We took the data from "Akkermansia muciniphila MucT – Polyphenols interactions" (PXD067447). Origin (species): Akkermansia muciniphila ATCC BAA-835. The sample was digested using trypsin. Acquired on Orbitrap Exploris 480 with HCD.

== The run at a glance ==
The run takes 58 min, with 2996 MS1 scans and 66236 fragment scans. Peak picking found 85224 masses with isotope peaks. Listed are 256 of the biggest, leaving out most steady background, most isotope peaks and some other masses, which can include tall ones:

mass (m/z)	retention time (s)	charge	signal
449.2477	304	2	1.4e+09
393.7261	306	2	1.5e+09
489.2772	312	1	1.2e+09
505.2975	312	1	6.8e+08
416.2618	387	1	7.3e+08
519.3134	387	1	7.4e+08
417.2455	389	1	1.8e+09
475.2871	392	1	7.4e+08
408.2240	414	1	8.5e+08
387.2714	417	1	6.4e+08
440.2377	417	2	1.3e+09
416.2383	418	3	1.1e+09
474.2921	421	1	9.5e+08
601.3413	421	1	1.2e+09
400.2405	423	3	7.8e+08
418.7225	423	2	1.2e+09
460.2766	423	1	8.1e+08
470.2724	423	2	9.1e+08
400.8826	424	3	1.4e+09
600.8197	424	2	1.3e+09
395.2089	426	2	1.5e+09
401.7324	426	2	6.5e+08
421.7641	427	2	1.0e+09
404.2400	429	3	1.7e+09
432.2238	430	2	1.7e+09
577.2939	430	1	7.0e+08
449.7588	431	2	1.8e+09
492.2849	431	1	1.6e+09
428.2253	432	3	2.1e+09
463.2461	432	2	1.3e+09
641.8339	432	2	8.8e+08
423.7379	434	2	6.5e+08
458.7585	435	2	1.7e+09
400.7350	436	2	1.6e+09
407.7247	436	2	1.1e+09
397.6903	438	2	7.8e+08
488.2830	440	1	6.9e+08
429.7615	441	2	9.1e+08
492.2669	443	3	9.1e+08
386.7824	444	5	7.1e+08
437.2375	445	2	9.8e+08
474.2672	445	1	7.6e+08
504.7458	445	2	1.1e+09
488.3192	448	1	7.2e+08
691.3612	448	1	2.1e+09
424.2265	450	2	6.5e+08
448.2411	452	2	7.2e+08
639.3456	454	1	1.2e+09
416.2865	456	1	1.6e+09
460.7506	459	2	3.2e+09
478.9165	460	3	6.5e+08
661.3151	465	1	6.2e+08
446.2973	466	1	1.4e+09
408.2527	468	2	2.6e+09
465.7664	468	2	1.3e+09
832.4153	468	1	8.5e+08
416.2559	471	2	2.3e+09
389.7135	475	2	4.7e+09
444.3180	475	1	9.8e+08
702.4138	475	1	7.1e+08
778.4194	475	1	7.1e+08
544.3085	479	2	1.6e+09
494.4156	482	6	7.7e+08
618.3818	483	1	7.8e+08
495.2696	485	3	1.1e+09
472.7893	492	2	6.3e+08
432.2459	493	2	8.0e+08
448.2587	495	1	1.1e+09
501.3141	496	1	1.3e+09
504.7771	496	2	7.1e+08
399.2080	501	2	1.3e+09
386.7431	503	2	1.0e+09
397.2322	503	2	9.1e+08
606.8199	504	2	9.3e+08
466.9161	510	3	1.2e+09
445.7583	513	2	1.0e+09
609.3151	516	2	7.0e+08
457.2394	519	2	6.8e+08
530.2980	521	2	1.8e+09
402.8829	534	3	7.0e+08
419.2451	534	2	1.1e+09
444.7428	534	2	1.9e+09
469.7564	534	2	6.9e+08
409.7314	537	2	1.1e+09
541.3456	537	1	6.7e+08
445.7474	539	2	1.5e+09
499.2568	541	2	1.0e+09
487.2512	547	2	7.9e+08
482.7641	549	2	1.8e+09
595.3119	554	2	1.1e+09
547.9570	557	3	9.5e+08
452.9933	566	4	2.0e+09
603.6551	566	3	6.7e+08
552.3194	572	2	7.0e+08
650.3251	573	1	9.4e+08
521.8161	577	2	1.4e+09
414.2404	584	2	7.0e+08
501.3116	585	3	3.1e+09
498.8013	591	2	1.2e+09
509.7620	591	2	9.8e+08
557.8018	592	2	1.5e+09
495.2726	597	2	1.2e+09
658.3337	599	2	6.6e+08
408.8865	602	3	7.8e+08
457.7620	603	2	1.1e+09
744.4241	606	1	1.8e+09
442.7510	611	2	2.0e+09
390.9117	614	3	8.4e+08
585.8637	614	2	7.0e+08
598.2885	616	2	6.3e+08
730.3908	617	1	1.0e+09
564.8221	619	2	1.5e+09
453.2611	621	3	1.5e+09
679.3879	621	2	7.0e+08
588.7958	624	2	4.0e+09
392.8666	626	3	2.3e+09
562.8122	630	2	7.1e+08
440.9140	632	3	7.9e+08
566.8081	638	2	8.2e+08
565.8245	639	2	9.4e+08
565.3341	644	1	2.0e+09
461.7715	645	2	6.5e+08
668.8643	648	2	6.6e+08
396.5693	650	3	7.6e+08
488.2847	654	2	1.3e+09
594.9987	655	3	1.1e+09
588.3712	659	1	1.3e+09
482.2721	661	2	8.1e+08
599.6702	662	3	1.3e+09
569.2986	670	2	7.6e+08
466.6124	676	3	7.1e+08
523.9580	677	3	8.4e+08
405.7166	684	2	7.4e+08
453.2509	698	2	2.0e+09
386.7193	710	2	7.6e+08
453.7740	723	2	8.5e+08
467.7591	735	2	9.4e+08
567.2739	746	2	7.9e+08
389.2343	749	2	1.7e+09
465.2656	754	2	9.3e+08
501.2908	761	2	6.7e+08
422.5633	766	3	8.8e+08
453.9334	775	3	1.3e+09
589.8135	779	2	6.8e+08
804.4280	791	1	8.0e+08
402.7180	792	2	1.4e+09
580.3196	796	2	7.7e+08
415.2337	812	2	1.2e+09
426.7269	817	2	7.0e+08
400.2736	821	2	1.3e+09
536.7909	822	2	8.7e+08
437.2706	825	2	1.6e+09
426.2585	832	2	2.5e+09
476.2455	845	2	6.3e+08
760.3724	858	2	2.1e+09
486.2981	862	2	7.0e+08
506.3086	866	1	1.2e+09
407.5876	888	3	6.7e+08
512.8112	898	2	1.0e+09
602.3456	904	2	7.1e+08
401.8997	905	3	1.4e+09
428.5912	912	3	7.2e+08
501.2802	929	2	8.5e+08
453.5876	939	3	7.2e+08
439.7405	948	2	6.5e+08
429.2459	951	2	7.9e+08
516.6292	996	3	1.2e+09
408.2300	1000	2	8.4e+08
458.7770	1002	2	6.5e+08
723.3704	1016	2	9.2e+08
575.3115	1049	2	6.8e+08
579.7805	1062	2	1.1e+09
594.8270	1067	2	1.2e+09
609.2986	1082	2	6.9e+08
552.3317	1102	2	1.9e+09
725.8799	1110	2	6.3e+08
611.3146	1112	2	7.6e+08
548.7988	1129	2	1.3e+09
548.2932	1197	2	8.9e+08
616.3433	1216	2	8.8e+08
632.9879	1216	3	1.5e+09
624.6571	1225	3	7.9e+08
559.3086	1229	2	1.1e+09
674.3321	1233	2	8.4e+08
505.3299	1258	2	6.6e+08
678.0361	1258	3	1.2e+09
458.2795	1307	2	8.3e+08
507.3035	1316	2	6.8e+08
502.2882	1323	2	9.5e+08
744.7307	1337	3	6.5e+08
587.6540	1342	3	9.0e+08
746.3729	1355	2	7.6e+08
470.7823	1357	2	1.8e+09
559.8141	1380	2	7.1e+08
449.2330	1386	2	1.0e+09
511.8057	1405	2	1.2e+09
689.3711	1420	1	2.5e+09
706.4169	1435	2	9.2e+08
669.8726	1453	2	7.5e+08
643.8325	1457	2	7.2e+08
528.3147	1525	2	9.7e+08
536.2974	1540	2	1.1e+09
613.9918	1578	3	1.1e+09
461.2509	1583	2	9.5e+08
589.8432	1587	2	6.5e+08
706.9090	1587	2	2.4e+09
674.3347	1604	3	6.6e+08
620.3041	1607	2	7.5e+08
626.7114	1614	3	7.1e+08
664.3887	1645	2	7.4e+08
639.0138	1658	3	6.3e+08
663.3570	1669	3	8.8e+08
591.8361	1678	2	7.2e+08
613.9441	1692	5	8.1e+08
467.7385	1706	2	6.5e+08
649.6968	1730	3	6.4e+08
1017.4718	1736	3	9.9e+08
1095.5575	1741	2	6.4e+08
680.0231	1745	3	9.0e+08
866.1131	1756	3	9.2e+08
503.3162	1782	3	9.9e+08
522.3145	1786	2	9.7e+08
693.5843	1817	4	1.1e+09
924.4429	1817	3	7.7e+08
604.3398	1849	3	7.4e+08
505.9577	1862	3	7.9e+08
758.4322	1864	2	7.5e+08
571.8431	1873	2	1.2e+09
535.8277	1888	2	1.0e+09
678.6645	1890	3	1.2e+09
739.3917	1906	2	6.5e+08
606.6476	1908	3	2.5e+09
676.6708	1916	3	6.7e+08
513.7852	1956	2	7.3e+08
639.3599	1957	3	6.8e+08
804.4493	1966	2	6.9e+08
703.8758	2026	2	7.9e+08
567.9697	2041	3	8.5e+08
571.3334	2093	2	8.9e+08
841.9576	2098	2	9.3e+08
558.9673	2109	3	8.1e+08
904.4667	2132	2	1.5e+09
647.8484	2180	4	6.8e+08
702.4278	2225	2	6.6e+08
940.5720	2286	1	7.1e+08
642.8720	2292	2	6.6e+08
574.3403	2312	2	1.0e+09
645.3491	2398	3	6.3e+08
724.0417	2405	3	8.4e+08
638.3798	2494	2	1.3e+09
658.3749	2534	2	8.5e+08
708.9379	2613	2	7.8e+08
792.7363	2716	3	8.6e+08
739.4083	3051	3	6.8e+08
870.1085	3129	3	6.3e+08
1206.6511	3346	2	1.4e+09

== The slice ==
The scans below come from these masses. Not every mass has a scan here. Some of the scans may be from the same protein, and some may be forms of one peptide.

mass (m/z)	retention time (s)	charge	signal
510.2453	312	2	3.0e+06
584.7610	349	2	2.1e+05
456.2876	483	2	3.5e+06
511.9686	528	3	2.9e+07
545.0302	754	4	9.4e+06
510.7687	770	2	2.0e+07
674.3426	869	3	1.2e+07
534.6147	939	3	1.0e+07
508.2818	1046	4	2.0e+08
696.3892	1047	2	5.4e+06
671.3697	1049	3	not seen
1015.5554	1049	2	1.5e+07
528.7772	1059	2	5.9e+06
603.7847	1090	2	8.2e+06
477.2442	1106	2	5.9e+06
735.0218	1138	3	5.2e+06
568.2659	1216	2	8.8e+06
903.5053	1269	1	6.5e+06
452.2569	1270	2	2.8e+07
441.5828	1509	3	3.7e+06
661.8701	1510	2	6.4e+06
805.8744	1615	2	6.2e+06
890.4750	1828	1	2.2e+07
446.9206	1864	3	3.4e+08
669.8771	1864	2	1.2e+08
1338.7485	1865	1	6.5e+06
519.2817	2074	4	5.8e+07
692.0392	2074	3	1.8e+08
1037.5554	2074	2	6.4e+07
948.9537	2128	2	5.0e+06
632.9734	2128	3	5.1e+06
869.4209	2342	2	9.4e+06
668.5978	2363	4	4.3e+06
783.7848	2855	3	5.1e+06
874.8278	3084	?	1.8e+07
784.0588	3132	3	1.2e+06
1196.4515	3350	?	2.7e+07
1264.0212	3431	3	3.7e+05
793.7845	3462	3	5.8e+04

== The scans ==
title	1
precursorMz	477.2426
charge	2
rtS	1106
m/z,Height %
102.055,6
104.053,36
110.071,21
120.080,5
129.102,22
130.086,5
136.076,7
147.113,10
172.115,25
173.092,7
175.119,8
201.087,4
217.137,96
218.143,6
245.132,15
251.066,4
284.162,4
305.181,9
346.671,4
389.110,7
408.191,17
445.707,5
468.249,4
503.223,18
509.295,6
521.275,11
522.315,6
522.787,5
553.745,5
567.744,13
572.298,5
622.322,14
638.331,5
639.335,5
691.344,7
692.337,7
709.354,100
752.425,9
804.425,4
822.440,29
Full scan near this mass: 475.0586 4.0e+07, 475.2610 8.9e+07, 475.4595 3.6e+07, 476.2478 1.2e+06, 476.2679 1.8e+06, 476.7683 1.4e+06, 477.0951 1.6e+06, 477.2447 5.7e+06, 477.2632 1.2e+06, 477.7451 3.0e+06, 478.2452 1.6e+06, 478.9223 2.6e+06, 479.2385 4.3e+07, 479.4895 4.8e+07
ID: MLSTICSAK
How sure: secure
Next best: none found
Protein: Fucosyltransferase C-terminal domain-containing protein (Amuc_0762, B2UQ63)
Interpreted peaks: y7 = 709.354, a2 = 217.137, immonium M = 104.053, y8 = 822.440, y1-H2O = 129.102, y4 = 408.191, b2 = 245.132, y6 = 622.322, y5 = 521.275, y1 = 147.113, y3 = 305.181, y7-H2O = 691.344, y1-NH3 = 130.086, y8-H2O = 804.425, y7-NH3 2+ = 346.671

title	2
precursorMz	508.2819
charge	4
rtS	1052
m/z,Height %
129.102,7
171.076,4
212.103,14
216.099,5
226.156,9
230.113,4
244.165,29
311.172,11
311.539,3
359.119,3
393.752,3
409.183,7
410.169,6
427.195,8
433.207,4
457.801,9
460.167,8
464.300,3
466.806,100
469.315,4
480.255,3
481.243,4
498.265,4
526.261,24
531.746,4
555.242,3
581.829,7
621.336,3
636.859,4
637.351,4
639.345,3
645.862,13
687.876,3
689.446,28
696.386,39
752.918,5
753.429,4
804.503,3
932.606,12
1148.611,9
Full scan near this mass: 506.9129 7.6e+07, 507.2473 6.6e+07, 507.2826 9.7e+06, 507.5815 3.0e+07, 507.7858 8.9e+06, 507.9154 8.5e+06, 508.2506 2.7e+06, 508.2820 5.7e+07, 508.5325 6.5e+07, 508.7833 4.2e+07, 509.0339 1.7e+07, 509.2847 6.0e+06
ID: QSPNVLTQDDPRPLPKPK
How sure: secure
Next best: none found
Protein: Uncharacterized protein (Amuc_1102, B2UR43)
Interpreted peaks: y8 2+ = 466.806, y12 2+ = 696.386, y2 = 244.165, int PRPLPK = 689.446, b5 = 526.261, int PN = 212.103, y11 2+ = 645.862, y8 = 932.606, int PNV = 311.172, y2-H2O = 226.156, int TQDD = 460.167, b4 = 427.195, y10 2+ = 581.829, b4-H2O = 409.183, y1-H2O = 129.102, b4-NH3 = 410.169, b2 = 216.099, a5 = 498.265, y4 = 469.315, y11-H2O 2+ = 636.859, int TQ = 230.113, y11-NH3 2+ = 637.351, int PRPL = 464.300, b6-H2O = 621.336, int QDD = 359.119, y8 3+ = 311.539, b6 = 639.345, y12-NH3 2+ = 687.876

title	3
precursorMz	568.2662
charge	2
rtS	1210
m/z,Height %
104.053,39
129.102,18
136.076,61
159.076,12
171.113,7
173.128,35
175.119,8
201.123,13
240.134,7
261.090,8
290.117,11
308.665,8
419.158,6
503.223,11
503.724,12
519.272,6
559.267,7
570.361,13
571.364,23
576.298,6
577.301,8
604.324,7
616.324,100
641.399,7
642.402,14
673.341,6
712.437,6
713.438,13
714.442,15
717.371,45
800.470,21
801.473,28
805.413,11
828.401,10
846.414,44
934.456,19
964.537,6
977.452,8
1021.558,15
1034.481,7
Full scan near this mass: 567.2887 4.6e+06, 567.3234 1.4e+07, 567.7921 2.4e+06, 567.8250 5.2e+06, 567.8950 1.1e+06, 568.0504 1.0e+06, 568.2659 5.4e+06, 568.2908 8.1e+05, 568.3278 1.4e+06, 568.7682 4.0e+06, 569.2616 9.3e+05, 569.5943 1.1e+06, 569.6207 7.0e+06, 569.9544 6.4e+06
ID: TGMETPACGLR
How sure: secure
Next best: none found
Protein: NADH-quinone oxidoreductase subunit J (Amuc_1608, B2ULY4)
Interpreted peaks: y6 = 616.324, y7 = 717.371, y8 = 846.414, immonium M = 104.053, b2 = 159.076, b3 = 290.117, y8-H2O = 828.401, y6 2+ = 308.665, int ME = 261.090, y9 = 977.452, y1 = 175.119, y10 = 1034.481, int GL = 171.113, y5 = 519.272, b4 = 419.158

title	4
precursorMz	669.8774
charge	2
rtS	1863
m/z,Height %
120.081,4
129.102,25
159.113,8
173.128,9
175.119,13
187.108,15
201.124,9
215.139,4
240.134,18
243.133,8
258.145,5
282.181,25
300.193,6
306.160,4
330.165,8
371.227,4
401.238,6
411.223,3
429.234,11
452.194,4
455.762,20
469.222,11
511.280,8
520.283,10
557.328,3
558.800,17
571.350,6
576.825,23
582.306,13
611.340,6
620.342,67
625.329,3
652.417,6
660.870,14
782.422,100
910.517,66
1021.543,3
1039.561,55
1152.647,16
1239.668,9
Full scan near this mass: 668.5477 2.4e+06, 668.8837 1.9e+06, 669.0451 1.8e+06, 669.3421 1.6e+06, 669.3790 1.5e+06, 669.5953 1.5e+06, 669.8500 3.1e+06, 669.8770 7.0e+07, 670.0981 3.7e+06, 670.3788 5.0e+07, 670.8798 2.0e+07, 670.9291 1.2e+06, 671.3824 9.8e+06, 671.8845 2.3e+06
ID: VSLEKLSLYMR
How sure: secure
Next best: none found
Protein: Uncharacterized protein (Amuc_1102, B2UR43)
Interpreted peaks: y6 = 782.422, y10 2+ = 620.342, y7 = 910.517, y8 = 1039.561, b3-H2O = 282.181, y9 2+ = 576.825, y7 2+ = 455.762, int EK-H2O = 240.134, y9 = 1152.647, b2 = 187.108, p-H2O 2+ = 660.870, y4 = 582.306, y1 = 175.119, b4 = 429.234, y3 = 469.222, y8 2+ = 520.283, y10 = 1239.668, int SL-CO = 173.128, int SL = 201.124, int SLE = 330.165, a2 = 159.113, int LE = 243.133, y8-H2O 2+ = 511.280, a4 = 401.238, y10-H2O 2+ = 611.340, b3 = 300.193, int EK = 258.145, int LEK = 371.227, y2 = 306.160, y3-NH3 = 452.194, int LE-CO = 215.139, y8-H2O = 1021.543, b5 = 557.328, b4-H2O = 411.223

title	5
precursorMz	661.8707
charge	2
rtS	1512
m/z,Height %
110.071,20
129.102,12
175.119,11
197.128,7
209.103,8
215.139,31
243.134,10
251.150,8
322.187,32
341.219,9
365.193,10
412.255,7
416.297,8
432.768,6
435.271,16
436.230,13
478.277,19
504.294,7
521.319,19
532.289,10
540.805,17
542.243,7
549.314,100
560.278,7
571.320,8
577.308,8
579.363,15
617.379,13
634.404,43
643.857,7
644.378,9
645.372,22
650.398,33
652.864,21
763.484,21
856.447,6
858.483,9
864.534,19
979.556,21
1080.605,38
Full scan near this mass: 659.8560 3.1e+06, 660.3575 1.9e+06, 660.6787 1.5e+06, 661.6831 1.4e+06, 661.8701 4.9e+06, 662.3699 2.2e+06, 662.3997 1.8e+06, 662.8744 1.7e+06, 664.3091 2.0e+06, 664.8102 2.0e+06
ID: ELTDTLAYKIR
How sure: secure
Next best: none found
Protein: Fucosyltransferase C-terminal domain-containing protein (Amuc_0762, B2UQ63)
Interpreted peaks: y9 = 1080.605, y5 = 650.398, a2 = 215.139, p-H2O 2+ = 652.864, y8 = 979.556, y6 = 763.484, y7 = 864.534, y9 2+ = 540.805, y4 = 579.363, y1 = 175.119, b2 = 243.134, y9-NH3 2+ = 532.289, y3 = 416.297, b5-H2O = 542.243, y7 2+ = 432.768

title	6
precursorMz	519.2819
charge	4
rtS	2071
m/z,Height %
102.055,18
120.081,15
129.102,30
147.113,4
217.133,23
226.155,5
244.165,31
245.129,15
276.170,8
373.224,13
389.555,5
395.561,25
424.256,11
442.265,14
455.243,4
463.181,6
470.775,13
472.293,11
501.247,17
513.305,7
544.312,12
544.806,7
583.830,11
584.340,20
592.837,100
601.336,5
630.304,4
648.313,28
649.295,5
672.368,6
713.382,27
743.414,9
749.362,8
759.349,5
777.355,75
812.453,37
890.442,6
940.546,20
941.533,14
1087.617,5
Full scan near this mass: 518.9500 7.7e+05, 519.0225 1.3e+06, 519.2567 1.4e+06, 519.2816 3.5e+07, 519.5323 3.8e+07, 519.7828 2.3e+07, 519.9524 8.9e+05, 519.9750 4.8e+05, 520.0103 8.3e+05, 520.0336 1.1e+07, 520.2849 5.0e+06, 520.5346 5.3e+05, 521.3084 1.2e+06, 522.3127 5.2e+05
ID: KWADFEIPFKVEAAPTPK
How sure: secure
Next best: none found
Protein: Uncharacterized protein (Amuc_1102, B2UR43)
Interpreted peaks: y11 2+ = 592.837, b6 = 777.355, y8 = 812.453, y2 = 244.165, y1-H2O = 129.102, b5 = 648.313, y7 = 713.382, y11 3+ = 395.561, int PF-CO = 217.133, y6 = 584.340, y9 = 940.546, immonium E = 102.055, b4 = 501.247, immonium F = 120.081, int PF = 245.129, y4 = 442.265, y9 2+ = 470.775, int PFK = 373.224, y10 2+ = 544.312, y11-H2O 2+ = 583.830, int PFKV = 472.293, y4-H2O = 424.256, int FK = 276.170, a6 = 749.362, y5 = 513.305, int ADFE = 463.181, b11-H2O 2+ = 672.368, b7 = 890.442, y10 = 1087.617, b6-H2O = 759.349, y2-H2O = 226.155, int PFKVE = 601.336, y1 = 147.113, b5-H2O = 630.304

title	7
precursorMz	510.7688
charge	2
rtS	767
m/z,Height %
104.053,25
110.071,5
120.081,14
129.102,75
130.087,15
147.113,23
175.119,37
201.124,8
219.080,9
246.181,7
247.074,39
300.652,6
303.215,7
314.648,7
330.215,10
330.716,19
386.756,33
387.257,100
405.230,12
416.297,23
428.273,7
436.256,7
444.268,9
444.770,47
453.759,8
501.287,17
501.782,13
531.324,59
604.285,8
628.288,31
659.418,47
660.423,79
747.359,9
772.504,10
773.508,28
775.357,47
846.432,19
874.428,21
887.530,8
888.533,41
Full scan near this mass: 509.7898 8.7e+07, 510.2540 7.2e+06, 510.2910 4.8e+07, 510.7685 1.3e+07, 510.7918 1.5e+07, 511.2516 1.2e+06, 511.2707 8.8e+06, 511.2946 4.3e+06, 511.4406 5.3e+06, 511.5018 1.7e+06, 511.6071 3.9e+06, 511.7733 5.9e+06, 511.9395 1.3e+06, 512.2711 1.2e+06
ID: MRNPEFVK
How sure: uncertain
Next best: none found
Protein: Demethylmenaquinone methyltransferase (menG, B2ULA5), if the peptide is right
Interpreted peaks: y1-H2O = 129.102, b6 = 775.357, b5 = 628.288, immonium M = 104.053, y1 = 147.113, b7 = 874.428, a7 = 846.432, y1-NH3 = 130.087, immonium F = 120.081, a6 = 747.359, y2 = 246.181, b5 2+ = 314.648
Likely also present: MDIKDIKR [z=2] - y1 = 175.119, b2 = 247.074, y2 = 303.215, y3 = 416.297, y4 = 531.324, y5 = 659.418, y6 = 772.504, y7 = 887.530

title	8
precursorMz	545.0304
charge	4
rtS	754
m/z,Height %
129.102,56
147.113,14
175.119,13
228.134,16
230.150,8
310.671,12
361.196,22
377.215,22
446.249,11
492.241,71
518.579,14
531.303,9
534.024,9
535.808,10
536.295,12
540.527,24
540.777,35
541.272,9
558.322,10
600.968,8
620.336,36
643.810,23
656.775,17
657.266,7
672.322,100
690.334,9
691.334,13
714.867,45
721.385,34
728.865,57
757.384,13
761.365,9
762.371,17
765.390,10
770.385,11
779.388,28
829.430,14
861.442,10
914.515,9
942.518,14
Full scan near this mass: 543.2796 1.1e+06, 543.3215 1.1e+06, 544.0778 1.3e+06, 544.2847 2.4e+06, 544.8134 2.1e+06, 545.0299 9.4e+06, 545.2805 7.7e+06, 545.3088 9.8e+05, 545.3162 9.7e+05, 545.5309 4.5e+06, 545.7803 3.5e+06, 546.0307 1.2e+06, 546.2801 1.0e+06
ID: RMPVTAERDTEGITKDTTR
How sure: probable
Next best: none found
Protein: 4Fe-4S ferredoxin iron-sulfur binding domain protein (Amuc_0962, B2UQQ9)
Interpreted peaks: b12 2+ = 672.322, y4 = 492.241, b13 2+ = 728.865, y5 = 620.336, p-NH3 4+ = 540.777, y6 = 721.385, b14 2+ = 779.388, p-H2O 4+ = 540.527, b11 2+ = 643.810, y6 2+ = 361.196, y3 = 377.215, y1 = 175.119, y5 2+ = 310.671, y8 2+ = 446.249, b14-H2O 2+ = 770.385, b16 3+ = 600.968, int TK = 230.150
Likely also present: FRQVPGSGLK [z=2] - y1 = 147.113, b4 = 531.303, y6 = 558.322, b8 = 829.430, b9 = 942.518

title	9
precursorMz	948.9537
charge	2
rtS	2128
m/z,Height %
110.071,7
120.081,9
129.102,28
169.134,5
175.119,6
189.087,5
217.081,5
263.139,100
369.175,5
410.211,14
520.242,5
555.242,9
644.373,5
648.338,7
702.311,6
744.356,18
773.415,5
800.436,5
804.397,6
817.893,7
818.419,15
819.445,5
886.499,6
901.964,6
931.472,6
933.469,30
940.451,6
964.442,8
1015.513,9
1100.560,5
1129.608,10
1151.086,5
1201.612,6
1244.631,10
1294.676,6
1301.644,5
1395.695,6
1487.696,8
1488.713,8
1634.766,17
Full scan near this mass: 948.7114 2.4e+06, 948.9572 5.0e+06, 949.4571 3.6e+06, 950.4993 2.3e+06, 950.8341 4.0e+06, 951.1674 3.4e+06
ID: KFEDKAVDPVGDADFPF
How sure: probable
Next best: none found
Protein: 4Fe-4S ferredoxin iron-sulfur binding domain protein (Amuc_0962, B2UQQ9)
Interpreted peaks: y2 = 263.139, b8 = 933.469, b14 2+ = 744.356, b15 = 1634.766, y3 = 410.211, b10 = 1129.608, int PVGDAD = 555.242, immonium F = 120.081, b14 = 1487.696, y9 = 964.442, b5 = 648.338, b15 2+ = 817.893, p-NH3 2+ = 940.451, b4 = 520.242, b7-H2O = 800.436, b12 = 1301.644, int DPVG = 369.175

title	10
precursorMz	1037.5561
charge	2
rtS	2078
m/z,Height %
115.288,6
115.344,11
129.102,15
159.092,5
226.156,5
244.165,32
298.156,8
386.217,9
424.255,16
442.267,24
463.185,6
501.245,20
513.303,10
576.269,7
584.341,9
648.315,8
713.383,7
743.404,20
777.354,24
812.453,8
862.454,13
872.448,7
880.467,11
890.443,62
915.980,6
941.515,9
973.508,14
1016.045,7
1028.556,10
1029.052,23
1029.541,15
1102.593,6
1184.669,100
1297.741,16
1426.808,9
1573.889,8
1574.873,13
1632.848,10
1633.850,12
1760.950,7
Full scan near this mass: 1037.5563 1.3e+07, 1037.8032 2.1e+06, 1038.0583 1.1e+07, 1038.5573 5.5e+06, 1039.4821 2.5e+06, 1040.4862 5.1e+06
The same neutral mass as scan 6, in a different charge state and at about the same time. Recurring here: that scan's b6, b7, y2, y4, y5, y6, y7 and y8.
ID: KWADFEIPFKVEAAPTPK
How sure: secure
Next best: none found
Protein: Uncharacterized protein (Amuc_1102, B2UR43)
Interpreted peaks: y11 = 1184.669, b7 = 890.443, y2 = 244.165, y4 = 442.267, b6 = 777.354, p-NH3 2+ = 1029.052, b4 = 501.245, y12 = 1297.741, y4-H2O = 424.255, y1-H2O = 129.102, y17 2+ = 973.508, b14 isotope = 1633.850, y16 2+ = 880.467, b14 = 1632.848, p-H2O 2+ = 1028.556, y5 = 513.303, y6 = 584.341, b3 = 386.217, y13 = 1426.808, y8 = 812.453, b2-NH3 = 298.156, b5 = 648.315, y7 = 713.383, b16 2+ = 915.980, int ADFE = 463.185, y2-H2O = 226.156, immonium W = 159.092

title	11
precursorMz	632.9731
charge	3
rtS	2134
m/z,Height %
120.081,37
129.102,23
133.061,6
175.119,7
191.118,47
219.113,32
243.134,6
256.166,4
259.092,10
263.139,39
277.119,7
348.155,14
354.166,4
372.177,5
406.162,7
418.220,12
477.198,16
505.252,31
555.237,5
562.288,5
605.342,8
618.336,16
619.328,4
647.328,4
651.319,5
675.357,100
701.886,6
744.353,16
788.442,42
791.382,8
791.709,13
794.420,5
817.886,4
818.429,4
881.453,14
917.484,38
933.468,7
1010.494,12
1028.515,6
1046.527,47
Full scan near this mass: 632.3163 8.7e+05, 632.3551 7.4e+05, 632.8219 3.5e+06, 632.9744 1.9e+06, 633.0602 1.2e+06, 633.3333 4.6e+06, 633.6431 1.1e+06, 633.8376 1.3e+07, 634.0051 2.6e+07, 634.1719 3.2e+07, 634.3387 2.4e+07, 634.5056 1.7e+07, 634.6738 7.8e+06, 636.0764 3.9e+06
The same neutral mass as scan 9, in a different charge state and at about the same time. Shared peaks include scan 9's b8, b14 2+, b15 2+ and y2.
ID: KFEDKAVDPVGDADFPF
How sure: probable
Next best: none found
Protein: 4Fe-4S ferredoxin iron-sulfur binding domain protein (Amuc_0962, B2UQQ9)
Interpreted peaks: y2 = 263.139, immonium F = 120.081, b14 2+ = 744.353, b8 = 933.468, b12 2+ = 651.319, b15 2+ = 817.886, b7 = 818.429
Likely also present: AFEELGLSGWR [z=2] - y1 = 175.119, b2 = 219.113, b3 = 348.155, y3 = 418.220, b4 = 477.198, y4 = 505.252, y5 = 618.336, y6 = 675.357, y7 = 788.442, y8 = 917.484, y9 = 1046.527

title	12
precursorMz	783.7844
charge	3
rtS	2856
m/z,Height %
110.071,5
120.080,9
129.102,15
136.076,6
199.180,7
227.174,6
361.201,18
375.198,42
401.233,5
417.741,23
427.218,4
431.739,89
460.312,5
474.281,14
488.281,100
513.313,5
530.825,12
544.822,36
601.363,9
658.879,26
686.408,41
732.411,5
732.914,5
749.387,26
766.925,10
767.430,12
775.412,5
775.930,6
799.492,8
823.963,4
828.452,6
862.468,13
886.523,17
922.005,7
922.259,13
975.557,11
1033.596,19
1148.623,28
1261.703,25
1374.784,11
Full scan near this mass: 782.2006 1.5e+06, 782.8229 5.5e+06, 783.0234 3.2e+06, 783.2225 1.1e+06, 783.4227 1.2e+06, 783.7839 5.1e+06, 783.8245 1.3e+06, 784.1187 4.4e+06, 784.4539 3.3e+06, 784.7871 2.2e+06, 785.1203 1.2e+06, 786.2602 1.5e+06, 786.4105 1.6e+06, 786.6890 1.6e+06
ID: MLRPGGHLLILDFSLPESLLK
How sure: secure
Next best: none found
Protein: Demethylmenaquinone methyltransferase (menG, B2ULA5)
Interpreted peaks: b9 2+ = 488.281, b8 2+ = 431.739, b7 2+ = 375.198, y6 = 686.408, b10 2+ = 544.822, y10 = 1148.623, b12 2+ = 658.879, b7 = 749.387, y11 = 1261.703, y9 = 1033.596, y8 = 886.523, y1-H2O = 129.102, b8 = 862.468, b14-H2O 2+ isotope = 767.430, b9 = 975.557, y12 = 1374.784, b14-H2O 2+ = 766.925, immonium F = 120.080, b11 2+ = 601.363, y7 = 799.492, int LL-CO = 199.180, int LL = 227.174, b14 2+ = 775.930, immonium H = 110.071, y4 = 460.312, b13 2+ isotope = 732.914, b13 2+ = 732.411, b3 = 401.233, int SLPE = 427.218, b15-NH3 2+ = 823.963

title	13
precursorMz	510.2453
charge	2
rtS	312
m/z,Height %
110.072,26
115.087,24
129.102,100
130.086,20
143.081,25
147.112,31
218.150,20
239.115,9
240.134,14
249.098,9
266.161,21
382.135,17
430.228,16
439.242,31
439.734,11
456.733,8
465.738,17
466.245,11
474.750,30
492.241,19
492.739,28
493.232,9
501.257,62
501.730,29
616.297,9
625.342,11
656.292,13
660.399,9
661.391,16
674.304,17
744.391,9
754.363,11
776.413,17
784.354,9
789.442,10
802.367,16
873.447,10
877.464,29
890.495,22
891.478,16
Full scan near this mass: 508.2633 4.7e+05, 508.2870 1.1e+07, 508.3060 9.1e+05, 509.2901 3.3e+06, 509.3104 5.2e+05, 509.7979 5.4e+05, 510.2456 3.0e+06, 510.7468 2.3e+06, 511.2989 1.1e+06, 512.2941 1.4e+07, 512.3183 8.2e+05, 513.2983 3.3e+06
ID: QHTHTMHK
How sure: probable
Next best: none found
Protein: Fucosyltransferase C-terminal domain-containing protein (Amuc_0762, B2UQ63)
Interpreted peaks: y1-H2O = 129.102, y1 = 147.112, p-NH3 2+ = 501.730, immonium H = 110.072, y2-H2O = 266.161, y1-NH3 = 130.086, y6 = 754.363, b2-NH3 = 249.098

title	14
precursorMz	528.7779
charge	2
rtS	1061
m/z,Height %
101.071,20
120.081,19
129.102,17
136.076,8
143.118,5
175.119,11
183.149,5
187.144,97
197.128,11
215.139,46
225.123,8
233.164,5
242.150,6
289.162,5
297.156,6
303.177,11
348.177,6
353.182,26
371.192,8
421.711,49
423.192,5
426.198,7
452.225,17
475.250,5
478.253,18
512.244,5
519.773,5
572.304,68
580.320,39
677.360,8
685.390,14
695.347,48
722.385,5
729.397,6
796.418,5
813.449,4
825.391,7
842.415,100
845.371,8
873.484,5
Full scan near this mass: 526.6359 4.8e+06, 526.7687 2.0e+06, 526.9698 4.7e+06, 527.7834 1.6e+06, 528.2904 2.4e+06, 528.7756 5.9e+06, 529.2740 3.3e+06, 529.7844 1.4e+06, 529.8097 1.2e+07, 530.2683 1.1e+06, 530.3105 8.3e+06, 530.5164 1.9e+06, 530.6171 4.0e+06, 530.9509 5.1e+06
ID: TLFDKYNR
How sure: secure
Next best: none found
Protein: NADH-quinone oxidoreductase subunit J (Amuc_1608, B2ULY4)
Interpreted peaks: y6 = 842.415, a2 = 187.144, y6 2+ = 421.711, y5 = 695.347, b2 = 215.139, y4 = 580.320, immonium F = 120.081, y7 2+ = 478.253, y3 = 452.225, b2-H2O = 197.128, y1 = 175.119, immonium Y = 136.076, y6-NH3 = 825.391, y5 2+ = 348.177, p-H2O 2+ = 519.773, y2 = 289.162
Likely also present: ELQIPAQEK [z=2] - b3 = 371.192, y4 = 475.250, y5 = 572.304, y6 = 685.390, y7 = 813.449

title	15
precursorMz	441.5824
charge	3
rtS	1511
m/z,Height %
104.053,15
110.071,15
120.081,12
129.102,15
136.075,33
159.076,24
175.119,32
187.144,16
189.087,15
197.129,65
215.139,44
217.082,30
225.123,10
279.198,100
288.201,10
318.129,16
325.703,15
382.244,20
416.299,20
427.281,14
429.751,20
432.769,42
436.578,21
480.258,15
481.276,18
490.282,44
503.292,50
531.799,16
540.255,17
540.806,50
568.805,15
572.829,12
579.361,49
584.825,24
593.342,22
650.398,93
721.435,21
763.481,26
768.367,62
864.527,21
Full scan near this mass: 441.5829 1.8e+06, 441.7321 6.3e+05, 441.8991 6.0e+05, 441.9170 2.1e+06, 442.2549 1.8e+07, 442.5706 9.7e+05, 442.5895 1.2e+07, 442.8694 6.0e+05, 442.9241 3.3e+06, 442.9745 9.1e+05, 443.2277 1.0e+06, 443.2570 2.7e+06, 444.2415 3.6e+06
The same neutral mass as scan 5, at another charge and at about the same time. Recurring here: that scan's y1, y3, y4, y5, y6, y7, y7 2+ and y9 2+.
ID: ELTDTLAYKIR
How sure: secure
Next best: none found
Protein: Fucosyltransferase C-terminal domain-containing protein (Amuc_0762, B2UQ63)
Interpreted peaks: y5 = 650.398, y9 2+ = 540.806, y4 = 579.361, a2 = 215.139, y8 2+ = 490.282, y7 2+ = 432.769, immonium Y = 136.075, y1 = 175.119, int TD = 217.082, y6 = 763.481, y7 = 864.527, y3 = 416.299, y6 2+ = 382.244, y8-H2O 2+ = 481.276, int TDT = 318.129, y9-H2O 2+ = 531.799, int TD-CO = 189.087, y5 2+ = 325.703, y2 = 288.201, b2-H2O = 225.123

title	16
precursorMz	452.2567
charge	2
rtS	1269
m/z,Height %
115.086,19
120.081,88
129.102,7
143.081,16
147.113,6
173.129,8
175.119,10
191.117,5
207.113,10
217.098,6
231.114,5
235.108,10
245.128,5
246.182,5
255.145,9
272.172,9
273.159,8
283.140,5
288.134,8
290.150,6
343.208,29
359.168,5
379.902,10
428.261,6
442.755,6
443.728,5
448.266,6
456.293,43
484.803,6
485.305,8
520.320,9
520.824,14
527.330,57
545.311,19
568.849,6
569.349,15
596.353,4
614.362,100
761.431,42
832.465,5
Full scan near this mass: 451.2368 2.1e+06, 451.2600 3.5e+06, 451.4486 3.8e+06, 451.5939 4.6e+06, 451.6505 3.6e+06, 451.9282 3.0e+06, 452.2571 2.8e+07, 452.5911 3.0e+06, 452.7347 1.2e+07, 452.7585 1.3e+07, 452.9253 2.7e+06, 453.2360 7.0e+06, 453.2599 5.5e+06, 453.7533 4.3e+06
ID: AAFSAIAPR
How sure: secure
Next best: none found
Protein: Demethylmenaquinone methyltransferase (menG, B2ULA5)
Interpreted peaks: y6 = 614.362, immonium F = 120.081, y5 = 527.330, y4 = 456.293, y7 = 761.431, y3 = 343.208, a2 = 115.086, b2 = 143.081, int FS-CO = 207.113, y1 = 175.119, int FS = 235.108, y2-NH3 = 255.145, y2 = 272.172, int FS-H2O = 217.098, b3 = 290.150, y8 = 832.465, b4-H2O = 359.168, y6-H2O = 596.353

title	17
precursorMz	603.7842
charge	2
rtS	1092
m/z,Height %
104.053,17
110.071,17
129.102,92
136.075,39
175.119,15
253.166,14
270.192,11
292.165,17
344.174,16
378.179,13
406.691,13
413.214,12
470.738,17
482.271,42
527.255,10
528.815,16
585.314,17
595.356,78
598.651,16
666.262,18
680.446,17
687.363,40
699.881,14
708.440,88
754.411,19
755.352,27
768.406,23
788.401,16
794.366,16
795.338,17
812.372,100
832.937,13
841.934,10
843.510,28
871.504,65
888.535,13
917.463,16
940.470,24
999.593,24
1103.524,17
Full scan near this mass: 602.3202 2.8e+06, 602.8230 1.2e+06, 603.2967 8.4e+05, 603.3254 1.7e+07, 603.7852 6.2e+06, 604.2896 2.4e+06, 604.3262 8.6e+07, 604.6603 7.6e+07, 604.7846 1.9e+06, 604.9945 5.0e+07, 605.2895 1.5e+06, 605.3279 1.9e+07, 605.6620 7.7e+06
ID: TGMETPAC(pam)GLR
How sure: outside chance
Next best: none found
Protein: NADH-quinone oxidoreductase subunit J (Amuc_1608, B2ULY4), if the peptide is right
Interpreted peaks: y6 = 687.363, immonium M = 104.053, y8 = 917.463, y7 = 788.401, y1 = 175.119, y2-H2O = 270.192

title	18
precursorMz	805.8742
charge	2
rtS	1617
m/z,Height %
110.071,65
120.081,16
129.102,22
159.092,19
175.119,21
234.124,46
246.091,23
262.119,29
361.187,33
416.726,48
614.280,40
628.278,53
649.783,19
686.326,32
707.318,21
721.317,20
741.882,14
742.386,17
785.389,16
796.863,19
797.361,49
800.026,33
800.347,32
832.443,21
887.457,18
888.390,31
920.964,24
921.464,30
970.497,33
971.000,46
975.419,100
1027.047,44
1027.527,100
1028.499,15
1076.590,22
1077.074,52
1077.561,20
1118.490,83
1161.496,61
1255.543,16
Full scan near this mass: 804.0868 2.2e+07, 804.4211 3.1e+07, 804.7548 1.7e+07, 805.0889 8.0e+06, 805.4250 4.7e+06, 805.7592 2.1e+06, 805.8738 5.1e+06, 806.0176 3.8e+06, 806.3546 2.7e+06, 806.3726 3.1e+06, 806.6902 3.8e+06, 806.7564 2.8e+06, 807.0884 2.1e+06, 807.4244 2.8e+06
ID: NMASYPDALREMGR
How sure: uncertain
Next best: none found
Protein: Demethylmenaquinone methyltransferase (menG, B2ULA5), if the peptide is right
Interpreted peaks: p-NH3 2+ = 797.361, y7 2+ = 416.726, b2 = 246.091, y1 = 175.119, y7 = 832.443, p-H2O 2+ = 796.863
Likely also present: SGRGQEGLSMDHWSSDSYFNR [z=3] - y5 = 686.326, b8 = 785.389, y7 = 888.390, y8 = 975.419, b11 = 1118.490, y9 = 1161.496, b12 = 1255.543

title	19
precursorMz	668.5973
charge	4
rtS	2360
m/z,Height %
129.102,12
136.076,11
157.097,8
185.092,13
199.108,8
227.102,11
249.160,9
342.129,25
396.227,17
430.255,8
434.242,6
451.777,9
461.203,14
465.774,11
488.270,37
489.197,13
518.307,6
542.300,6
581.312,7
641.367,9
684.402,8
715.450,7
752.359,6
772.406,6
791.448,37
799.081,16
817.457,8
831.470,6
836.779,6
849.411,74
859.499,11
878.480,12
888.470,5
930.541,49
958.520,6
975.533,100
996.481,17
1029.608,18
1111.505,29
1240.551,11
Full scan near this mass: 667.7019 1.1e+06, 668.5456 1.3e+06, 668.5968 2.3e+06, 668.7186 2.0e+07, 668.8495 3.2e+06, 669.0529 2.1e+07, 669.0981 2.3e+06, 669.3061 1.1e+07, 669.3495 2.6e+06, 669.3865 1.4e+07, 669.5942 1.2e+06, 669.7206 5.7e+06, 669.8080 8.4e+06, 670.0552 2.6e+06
ID: YLADRLPELDWFGHGIREIENK
How sure: uncertain
Next best: none found
Protein: Fucosyltransferase C-terminal domain-containing protein (Amuc_0762, B2UQ63), if the peptide is right
Interpreted peaks: y20 3+ = 799.081, y1-H2O = 129.102, immonium Y = 136.076, a2 = 249.160, y21 3+ = 836.779, y8 = 958.520
Likely also present: VFKVQISGAVPSPLFVMGK [z=3] - y4 = 434.242, y5 = 581.312, b6 = 715.450, y7 = 791.448, b8 = 859.499, y8 = 878.480, b9 = 930.541, y9 = 975.533, b10 = 1029.608

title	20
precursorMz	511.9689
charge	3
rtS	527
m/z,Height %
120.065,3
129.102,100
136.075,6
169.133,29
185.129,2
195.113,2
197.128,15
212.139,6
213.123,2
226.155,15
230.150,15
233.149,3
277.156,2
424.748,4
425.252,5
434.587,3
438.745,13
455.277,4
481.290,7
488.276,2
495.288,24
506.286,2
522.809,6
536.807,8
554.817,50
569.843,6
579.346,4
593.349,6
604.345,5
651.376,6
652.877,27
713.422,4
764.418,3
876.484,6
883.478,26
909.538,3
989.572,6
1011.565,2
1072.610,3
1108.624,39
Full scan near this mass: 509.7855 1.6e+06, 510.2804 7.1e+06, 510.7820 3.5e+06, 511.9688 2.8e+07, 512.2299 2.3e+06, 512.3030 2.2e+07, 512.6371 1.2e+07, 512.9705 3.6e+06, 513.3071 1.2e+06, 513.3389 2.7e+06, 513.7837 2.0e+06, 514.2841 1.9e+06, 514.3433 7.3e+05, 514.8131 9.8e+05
ID: no reliable match

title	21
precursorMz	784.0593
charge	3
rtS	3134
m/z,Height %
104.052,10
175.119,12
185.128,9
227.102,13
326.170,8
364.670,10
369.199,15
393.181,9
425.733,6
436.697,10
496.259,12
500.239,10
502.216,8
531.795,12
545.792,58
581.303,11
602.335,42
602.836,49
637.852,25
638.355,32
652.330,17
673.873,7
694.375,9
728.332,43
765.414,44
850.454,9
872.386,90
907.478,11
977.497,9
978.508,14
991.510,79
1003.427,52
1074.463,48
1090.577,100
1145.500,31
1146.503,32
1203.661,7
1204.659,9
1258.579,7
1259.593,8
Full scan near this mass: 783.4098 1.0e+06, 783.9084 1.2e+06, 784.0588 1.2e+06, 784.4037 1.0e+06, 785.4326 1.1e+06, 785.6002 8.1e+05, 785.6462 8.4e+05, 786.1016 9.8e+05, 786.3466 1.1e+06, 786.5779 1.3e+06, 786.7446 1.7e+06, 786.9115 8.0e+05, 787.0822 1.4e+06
ID: not identified

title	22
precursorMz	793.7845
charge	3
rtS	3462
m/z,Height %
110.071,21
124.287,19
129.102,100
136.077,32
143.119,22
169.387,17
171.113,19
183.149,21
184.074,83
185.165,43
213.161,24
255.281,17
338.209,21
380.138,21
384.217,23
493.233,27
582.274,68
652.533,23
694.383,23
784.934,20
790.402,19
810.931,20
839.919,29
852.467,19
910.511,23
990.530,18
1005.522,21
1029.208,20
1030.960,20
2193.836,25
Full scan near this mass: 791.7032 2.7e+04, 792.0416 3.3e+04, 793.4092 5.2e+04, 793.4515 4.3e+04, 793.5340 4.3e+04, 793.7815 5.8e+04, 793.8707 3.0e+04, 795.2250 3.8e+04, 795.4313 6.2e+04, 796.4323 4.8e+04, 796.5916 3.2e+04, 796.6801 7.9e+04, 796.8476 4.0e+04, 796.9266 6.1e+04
ID: unidentified

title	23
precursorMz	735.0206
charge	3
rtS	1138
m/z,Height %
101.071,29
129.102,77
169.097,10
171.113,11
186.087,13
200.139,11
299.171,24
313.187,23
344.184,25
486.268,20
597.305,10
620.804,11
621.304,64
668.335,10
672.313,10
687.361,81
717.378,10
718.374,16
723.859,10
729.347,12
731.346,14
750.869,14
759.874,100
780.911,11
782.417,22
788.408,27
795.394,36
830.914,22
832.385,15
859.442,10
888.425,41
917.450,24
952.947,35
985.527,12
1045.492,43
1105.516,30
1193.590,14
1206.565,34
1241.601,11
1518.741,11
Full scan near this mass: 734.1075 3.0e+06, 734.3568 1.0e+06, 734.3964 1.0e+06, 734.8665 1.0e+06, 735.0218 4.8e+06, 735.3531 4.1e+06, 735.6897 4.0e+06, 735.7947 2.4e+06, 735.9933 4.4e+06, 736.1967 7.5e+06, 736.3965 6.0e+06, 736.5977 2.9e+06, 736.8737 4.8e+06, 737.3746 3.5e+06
ID: IGQEDAAPSKTGMETPAC(pam)GLR
How sure: favoured
Next best: none found
Protein: NADH-quinone oxidoreductase subunit J (Amuc_1608, B2ULY4), if the peptide is right
Interpreted peaks: y14 2+ = 759.874, y6 = 687.361, y20 2+ = 1045.492, y17 2+ = 888.425, y15 2+ = 795.394, y18 2+ = 952.947, y11 = 1206.565, y10 = 1105.516, immonium Q = 101.071, y7 = 788.408, y6 2+ = 344.184, y8 = 917.450, b3 = 299.171, int PSK = 313.187, y16 2+ = 830.914, y14-H2O 2+ = 750.869, int GQ = 186.087, p-NH3 3+ = 729.347, y14 = 1518.741, b2 = 171.113, int AP = 169.097

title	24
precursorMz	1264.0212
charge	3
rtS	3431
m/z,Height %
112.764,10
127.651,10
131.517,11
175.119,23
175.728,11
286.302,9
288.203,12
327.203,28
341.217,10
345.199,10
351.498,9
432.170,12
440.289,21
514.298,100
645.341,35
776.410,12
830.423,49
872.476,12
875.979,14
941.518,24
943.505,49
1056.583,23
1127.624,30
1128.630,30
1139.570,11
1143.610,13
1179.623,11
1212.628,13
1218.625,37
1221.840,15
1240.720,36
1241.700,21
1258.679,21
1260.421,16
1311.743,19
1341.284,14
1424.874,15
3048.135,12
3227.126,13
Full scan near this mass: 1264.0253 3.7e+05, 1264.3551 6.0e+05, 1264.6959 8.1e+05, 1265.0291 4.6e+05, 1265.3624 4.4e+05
ID: VVQLVSEWKPENLLDLATGTGDLALAILNAMPEIR
How sure: probable
Next best: none found
Protein: Demethylmenaquinone methyltransferase (menG, B2ULA5)
Interpreted peaks: y4 = 514.298, y8 = 943.505, y7 = 830.423, y11 = 1240.720, y5 = 645.341, y10 = 1127.624, y10 isotope = 1128.630, b3 = 327.203, b8 = 941.518, y9 = 1056.583, y1 = 175.119, b4 = 440.289, y12 = 1311.743, b15 2+ = 875.979, y2 = 288.203, int VQL = 341.217

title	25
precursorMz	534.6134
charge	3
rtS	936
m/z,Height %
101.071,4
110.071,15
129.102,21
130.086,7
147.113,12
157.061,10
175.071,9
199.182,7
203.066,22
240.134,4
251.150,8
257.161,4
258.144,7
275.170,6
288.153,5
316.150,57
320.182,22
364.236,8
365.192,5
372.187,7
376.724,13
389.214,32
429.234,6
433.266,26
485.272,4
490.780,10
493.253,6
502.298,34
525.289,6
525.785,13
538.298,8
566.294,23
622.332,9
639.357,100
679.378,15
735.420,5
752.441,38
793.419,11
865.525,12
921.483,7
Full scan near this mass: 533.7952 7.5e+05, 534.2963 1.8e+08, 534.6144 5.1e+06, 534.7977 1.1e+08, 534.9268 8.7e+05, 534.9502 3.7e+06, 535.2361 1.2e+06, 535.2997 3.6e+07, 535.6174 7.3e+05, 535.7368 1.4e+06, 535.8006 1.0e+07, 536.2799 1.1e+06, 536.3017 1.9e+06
ID: unknown
Part of the spectrum fits: SDLIHINQK [z=2] - y1 = 147.113, b2 = 203.066, y2 = 275.170, b3 = 316.150, y3 = 389.214, b4 = 429.234, y4 = 502.298, b5 = 566.294, y5 = 639.357, b6 = 679.378, y6 = 752.441, b7 = 793.419, y7 = 865.525, b8 = 921.483

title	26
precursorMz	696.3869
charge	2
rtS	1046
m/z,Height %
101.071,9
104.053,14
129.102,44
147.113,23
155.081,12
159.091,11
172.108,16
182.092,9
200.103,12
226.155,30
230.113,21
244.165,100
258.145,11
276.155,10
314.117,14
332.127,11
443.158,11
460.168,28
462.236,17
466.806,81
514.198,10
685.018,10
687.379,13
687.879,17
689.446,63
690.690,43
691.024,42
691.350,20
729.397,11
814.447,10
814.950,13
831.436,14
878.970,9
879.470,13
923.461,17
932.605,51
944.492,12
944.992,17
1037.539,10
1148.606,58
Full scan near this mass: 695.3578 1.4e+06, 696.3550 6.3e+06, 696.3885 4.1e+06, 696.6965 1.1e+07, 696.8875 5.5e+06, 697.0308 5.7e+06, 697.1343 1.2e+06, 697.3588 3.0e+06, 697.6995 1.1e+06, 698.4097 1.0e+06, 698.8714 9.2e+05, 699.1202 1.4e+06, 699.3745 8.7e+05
Against scan 2, the neutral mass is about 638.34 Da lighter. The two peak together, so the shorter may have broken off the longer in the ion source. Recurring here: scan 2's y2, y8 and y8 2+.
ID: TQDDPRPLPKPK
How sure: favoured
Next best: none found
Protein: Uncharacterized protein (Amuc_1102, B2UR43), if the peptide is right
Interpreted peaks: y2 = 244.165, y8 2+ = 466.806, int PRPLPK = 689.446, b10 = 1148.606, y8 = 932.605, y1-H2O = 129.102, y2-H2O = 226.155, b4 = 460.168, y1 = 147.113, b2 = 230.113, p-NH3 2+ = 687.879, b8 2+ = 462.236, b8 = 923.461, p-H2O 2+ = 687.379, immonium Q = 101.071

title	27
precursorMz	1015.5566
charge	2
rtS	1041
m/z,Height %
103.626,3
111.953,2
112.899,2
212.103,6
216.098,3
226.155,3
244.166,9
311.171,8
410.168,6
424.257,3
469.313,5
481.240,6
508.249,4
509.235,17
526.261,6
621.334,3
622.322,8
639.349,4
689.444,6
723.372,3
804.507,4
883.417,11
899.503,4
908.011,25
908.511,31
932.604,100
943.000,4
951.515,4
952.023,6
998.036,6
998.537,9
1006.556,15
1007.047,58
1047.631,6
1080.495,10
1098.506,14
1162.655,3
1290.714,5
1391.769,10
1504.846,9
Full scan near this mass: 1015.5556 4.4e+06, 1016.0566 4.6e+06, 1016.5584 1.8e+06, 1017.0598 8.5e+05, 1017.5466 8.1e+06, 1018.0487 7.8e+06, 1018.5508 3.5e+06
The same neutral mass as scan 2, in a different charge state and at about the same time. The peaks in common include that scan's b2, b5, b6, y2, y4 and y8.
ID: QSPNVLTQDDPRPLPKPK
How sure: secure
Next best: none found
Protein: Uncharacterized protein (Amuc_1102, B2UR43)
Interpreted peaks: y8 = 932.604, p-NH3 2+ = 1007.047, y16 2+ isotope = 908.511, y16 2+ = 908.011, b5-NH3 = 509.235, p-H2O 2+ = 1006.556, b10 = 1098.506, b10-H2O = 1080.495, y12 = 1391.769, y2 = 244.166, y13 = 1504.846, int PNV = 311.171, b6-NH3 = 622.322, int PN = 212.103, int PRPLPK = 689.444, b5 = 526.261, y9 = 1047.631, b4-NH3 = 410.168, y4 = 469.313, y11 = 1290.714, b6 = 639.349, y16-NH3 2+ = 899.503, b5-H2O = 508.249, y2-H2O = 226.155, b7-NH3 = 723.372, y10 = 1162.655, int PNVL = 424.257, b2 = 216.098, b6-H2O = 621.334

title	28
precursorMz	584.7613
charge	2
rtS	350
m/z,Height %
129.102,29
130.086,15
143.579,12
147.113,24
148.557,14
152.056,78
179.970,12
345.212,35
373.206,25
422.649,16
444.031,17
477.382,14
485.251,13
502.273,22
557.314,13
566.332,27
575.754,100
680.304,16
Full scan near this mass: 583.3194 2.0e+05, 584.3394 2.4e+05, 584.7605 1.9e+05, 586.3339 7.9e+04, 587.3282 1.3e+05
ID: unassigned

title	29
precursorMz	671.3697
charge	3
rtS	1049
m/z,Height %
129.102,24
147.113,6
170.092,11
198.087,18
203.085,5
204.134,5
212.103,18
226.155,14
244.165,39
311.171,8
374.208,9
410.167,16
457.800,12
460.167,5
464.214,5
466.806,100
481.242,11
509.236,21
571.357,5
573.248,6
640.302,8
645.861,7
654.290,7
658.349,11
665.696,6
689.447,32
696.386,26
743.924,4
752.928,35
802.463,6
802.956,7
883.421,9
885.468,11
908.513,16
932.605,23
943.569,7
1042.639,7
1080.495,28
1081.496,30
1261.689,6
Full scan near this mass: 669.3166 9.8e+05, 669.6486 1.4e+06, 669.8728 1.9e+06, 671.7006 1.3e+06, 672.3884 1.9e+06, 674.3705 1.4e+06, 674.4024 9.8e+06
ID: QS(-h2o)PNVLTQDDPRPLPKPK
How sure: outside chance
Next best: QSPNVLT(-h2o)QDDPRPLPKPK, outside chance
The peaks do not settle the modification site.
Protein: Uncharacterized protein (Amuc_1102, B2UR43), if the peptide is right
Interpreted peaks, taking the likeliest candidate: y8 2+ = 466.806, y2 = 244.165, y13 2+ = 752.928, int PRPLPK = 689.447, b10 isotope = 1081.496, b10 = 1080.495, y12 2+ = 696.386, y1-H2O = 129.102, y8 = 932.605, b2 = 198.087, int PN = 212.103, y2-H2O = 226.155, a2 = 170.092, int PNV = 311.171, y11 2+ = 645.861, p-NH3 3+ = 665.696, y1 = 147.113, y14 2+ = 802.463, int TQDD = 460.167, y13-H2O 2+ = 743.924

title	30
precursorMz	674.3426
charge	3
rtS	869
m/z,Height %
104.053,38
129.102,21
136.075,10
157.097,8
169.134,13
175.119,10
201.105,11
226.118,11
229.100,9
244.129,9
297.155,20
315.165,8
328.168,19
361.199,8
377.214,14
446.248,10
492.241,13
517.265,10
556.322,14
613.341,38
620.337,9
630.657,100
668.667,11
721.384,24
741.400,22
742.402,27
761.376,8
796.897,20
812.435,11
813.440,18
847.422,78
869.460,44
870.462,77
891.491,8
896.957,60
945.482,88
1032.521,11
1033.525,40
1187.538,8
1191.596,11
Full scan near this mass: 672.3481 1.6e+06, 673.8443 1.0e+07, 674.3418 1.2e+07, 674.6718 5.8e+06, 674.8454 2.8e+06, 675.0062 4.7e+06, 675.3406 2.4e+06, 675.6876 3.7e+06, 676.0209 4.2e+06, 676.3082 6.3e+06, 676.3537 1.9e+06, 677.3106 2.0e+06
Relative to scan 8, this peptide measures about 156.09 Da lighter. The peaks in common include that scan's y1, y3, y4, y5, y6, y6 2+ and y8 2+.
ID: MPVTAERDTEGITKDTTR
How sure: probable
Next best: none found
Protein: 4Fe-4S ferredoxin iron-sulfur binding domain protein (Amuc_0962, B2UQQ9)
Interpreted peaks: y17 3+ = 630.657, y17 2+ = 945.482, y15 2+ = 847.422, y16 2+ = 896.957, immonium M = 104.053, y6 = 721.384, y14 2+ = 796.897, b3 = 328.168, y3 = 377.214, y4 = 492.241, a2 = 201.105, p-NH3 3+ = 668.667, y1 = 175.119, y8 2+ = 446.248, y5 = 620.337, b2 = 229.100, y8 = 891.491, y6 2+ = 361.199, y13 2+ = 761.376, b11 = 1187.538
Likely also present: GVSAYGAQGPAAAAR [z=2] - b2 = 157.097, b3 = 244.129, b4 = 315.165, y6 = 556.322, y7 = 613.341, y8 = 741.400, y9 = 812.435, y10 = 869.460, y11 = 1032.521

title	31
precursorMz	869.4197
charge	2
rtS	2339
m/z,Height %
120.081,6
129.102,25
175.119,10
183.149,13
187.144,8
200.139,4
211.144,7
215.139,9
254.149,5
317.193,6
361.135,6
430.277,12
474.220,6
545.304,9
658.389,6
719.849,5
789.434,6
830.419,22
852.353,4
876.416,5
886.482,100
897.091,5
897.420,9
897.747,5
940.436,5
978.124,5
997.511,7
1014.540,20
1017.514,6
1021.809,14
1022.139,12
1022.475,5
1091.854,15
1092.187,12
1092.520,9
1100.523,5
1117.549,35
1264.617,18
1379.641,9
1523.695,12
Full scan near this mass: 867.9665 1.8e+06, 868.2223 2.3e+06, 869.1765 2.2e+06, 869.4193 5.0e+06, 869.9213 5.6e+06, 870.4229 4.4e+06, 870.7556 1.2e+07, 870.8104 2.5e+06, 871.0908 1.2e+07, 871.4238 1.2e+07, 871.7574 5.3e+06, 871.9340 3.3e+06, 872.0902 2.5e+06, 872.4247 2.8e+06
ID: LTGSDFCQPMLDIAAR
How sure: secure
Next best: none found
Protein: Demethylmenaquinone methyltransferase (menG, B2ULA5)
Interpreted peaks: y8 = 886.482, y10 = 1117.549, y9 = 1014.540, y11 = 1264.617, y14 = 1523.695, y4 = 430.277, y1 = 175.119, b2 = 215.139, y12 = 1379.641, y5 = 545.304, a2 = 187.144, y9-NH3 = 997.511, y3 = 317.193, immonium F = 120.081, int TGSD = 361.135, b5 = 474.220, y7 = 789.434, y6 = 658.389, b3-H2O = 254.149, y10-NH3 = 1100.523, b8 = 852.353

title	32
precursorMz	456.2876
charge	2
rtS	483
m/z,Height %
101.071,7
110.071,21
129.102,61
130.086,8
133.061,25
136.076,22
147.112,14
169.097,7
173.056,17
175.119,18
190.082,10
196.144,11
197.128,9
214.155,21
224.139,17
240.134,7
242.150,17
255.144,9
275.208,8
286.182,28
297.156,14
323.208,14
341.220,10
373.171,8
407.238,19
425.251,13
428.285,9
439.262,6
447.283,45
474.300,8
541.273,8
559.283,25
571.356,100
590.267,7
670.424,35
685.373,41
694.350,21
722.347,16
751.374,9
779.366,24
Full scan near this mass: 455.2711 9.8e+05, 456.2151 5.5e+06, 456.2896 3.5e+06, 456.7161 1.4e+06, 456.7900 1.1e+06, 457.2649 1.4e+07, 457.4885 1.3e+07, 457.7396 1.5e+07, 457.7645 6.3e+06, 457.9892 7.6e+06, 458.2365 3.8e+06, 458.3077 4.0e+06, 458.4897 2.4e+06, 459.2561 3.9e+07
ID: QLVPAQKK
How sure: secure
Next best: none found
Protein: 4Fe-4S ferredoxin iron-sulfur binding domain protein (Amuc_0962, B2UQQ9)
Interpreted peaks: y5 = 571.356, y1-H2O = 129.102, p-H2O 2+ = 447.283, y6 = 670.424, y5 2+ = 286.182, a2 = 214.155, b2-H2O = 224.139, b2 = 242.150, b3-H2O = 323.208, y1 = 147.112, int PAQ = 297.156, int PAQK = 425.251, b3 = 341.220, int VP = 197.128, y1-NH3 = 130.086, y4 = 474.300, y2 = 275.208, int PA = 169.097, a1 = 101.071

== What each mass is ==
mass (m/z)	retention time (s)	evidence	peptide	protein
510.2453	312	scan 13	QHTHTMHK	Fucosyltransferase C-terminal domain-containing protein (B2UQ63)
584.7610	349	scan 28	unknown	-
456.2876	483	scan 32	QLVPAQKK	4Fe-4S ferredoxin iron-sulfur binding domain protein (B2UQQ9)
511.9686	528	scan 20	unknown	-
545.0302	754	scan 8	RMPVTAERDTEGITKDTTR	4Fe-4S ferredoxin iron-sulfur binding domain protein (B2UQQ9)
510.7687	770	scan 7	MRNPEFVK (uncertain)	menG, if the peptide is right
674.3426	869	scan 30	MPVTAERDTEGITKDTTR	4Fe-4S ferredoxin iron-sulfur binding domain protein (B2UQQ9)
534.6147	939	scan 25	unknown	-
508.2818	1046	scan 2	QSPNVLTQDDPRPLPKPK	Uncharacterized protein (B2UR43)
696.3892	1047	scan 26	TQDDPRPLPKPK (uncertain)	Uncharacterized protein (B2UR43), if the peptide is right
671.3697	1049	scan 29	QS(-h2o)PNVLTQDDPRPLPKPK (only a guess)	Uncharacterized protein (B2UR43), if the peptide is right
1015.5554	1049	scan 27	QSPNVLTQDDPRPLPKPK	Uncharacterized protein (B2UR43)
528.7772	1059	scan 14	TLFDKYNR	NADH-quinone oxidoreductase subunit J (B2ULY4)
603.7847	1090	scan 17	TGMETPAC(pam)GLR (only a guess)	NADH-quinone oxidoreductase subunit J (B2ULY4), if the peptide is right
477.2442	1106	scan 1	MLSTICSAK	Fucosyltransferase C-terminal domain-containing protein (B2UQ63)
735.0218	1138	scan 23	IGQEDAAPSKTGMETPAC(pam)GLR (uncertain)	NADH-quinone oxidoreductase subunit J (B2ULY4), if the peptide is right
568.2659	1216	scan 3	TGMETPACGLR	NADH-quinone oxidoreductase subunit J (B2ULY4)
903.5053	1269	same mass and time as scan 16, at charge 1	AAFSAIAPR	menG
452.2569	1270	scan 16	AAFSAIAPR	menG
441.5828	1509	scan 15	ELTDTLAYKIR	Fucosyltransferase C-terminal domain-containing protein (B2UQ63)
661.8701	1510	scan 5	ELTDTLAYKIR	Fucosyltransferase C-terminal domain-containing protein (B2UQ63)
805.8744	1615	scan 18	NMASYPDALREMGR (uncertain)	menG, if the peptide is right
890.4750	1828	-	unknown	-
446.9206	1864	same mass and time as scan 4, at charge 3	VSLEKLSLYMR	Uncharacterized protein (B2UR43)
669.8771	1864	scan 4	VSLEKLSLYMR	Uncharacterized protein (B2UR43)
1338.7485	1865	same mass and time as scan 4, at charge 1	VSLEKLSLYMR	Uncharacterized protein (B2UR43)
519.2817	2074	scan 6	KWADFEIPFKVEAAPTPK	Uncharacterized protein (B2UR43)
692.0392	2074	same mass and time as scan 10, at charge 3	KWADFEIPFKVEAAPTPK	Uncharacterized protein (B2UR43)
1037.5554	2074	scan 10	KWADFEIPFKVEAAPTPK	Uncharacterized protein (B2UR43)
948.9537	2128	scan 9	KFEDKAVDPVGDADFPF	4Fe-4S ferredoxin iron-sulfur binding domain protein (B2UQQ9)
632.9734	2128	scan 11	KFEDKAVDPVGDADFPF	4Fe-4S ferredoxin iron-sulfur binding domain protein (B2UQQ9)
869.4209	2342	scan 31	LTGSDFCQPMLDIAAR	menG
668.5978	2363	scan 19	YLADRLPELDWFGHGIREIENK (uncertain)	Fucosyltransferase C-terminal domain-containing protein (B2UQ63), if the peptide is right
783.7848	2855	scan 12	MLRPGGHLLILDFSLPESLLK	menG
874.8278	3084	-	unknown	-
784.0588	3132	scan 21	unknown	-
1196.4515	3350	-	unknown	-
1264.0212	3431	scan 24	VVQLVSEWKPENLLDLATGTGDLALAILNAMPEIR	menG
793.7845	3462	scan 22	unknown	-

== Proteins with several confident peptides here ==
- Scans 1, 5, 13 and 15: 3 peptides of Fucosyltransferase C-terminal domain-containing protein (Amuc_0762, B2UQ63). These scans cover residues 141-157 and 322-332 of its 343 residues. Scan 19 may belong here too.
- Scans 2, 4, 6, 10 and 27: 3 peptides of Uncharacterized protein (Amuc_1102, B2UR43). These scans cover residues 35-81 of its 238 residues. Scans 26 and 29 may belong here too.
- Scans 3 and 14: 2 peptides of NADH-quinone oxidoreductase subunit J (Amuc_1608, B2ULY4). These scans cover residues 148-158 and 203-210 of its 236 residues. Scans 17 and 23 may belong here too.
- Scans 8, 9, 11, 30 and 32: 4 peptides of 4Fe-4S ferredoxin iron-sulfur binding domain protein (Amuc_0962, B2UQQ9). These scans cover residues 305-312, 439-457 and 572-588 of its 588 residues.
- Scans 12, 16, 24 and 31: 4 peptides of Demethylmenaquinone methyltransferase (menG, B2ULA5). These scans cover residues 9-17, 37-87 and 133-153 of its 223 residues. Scans 7 and 18 may belong here too.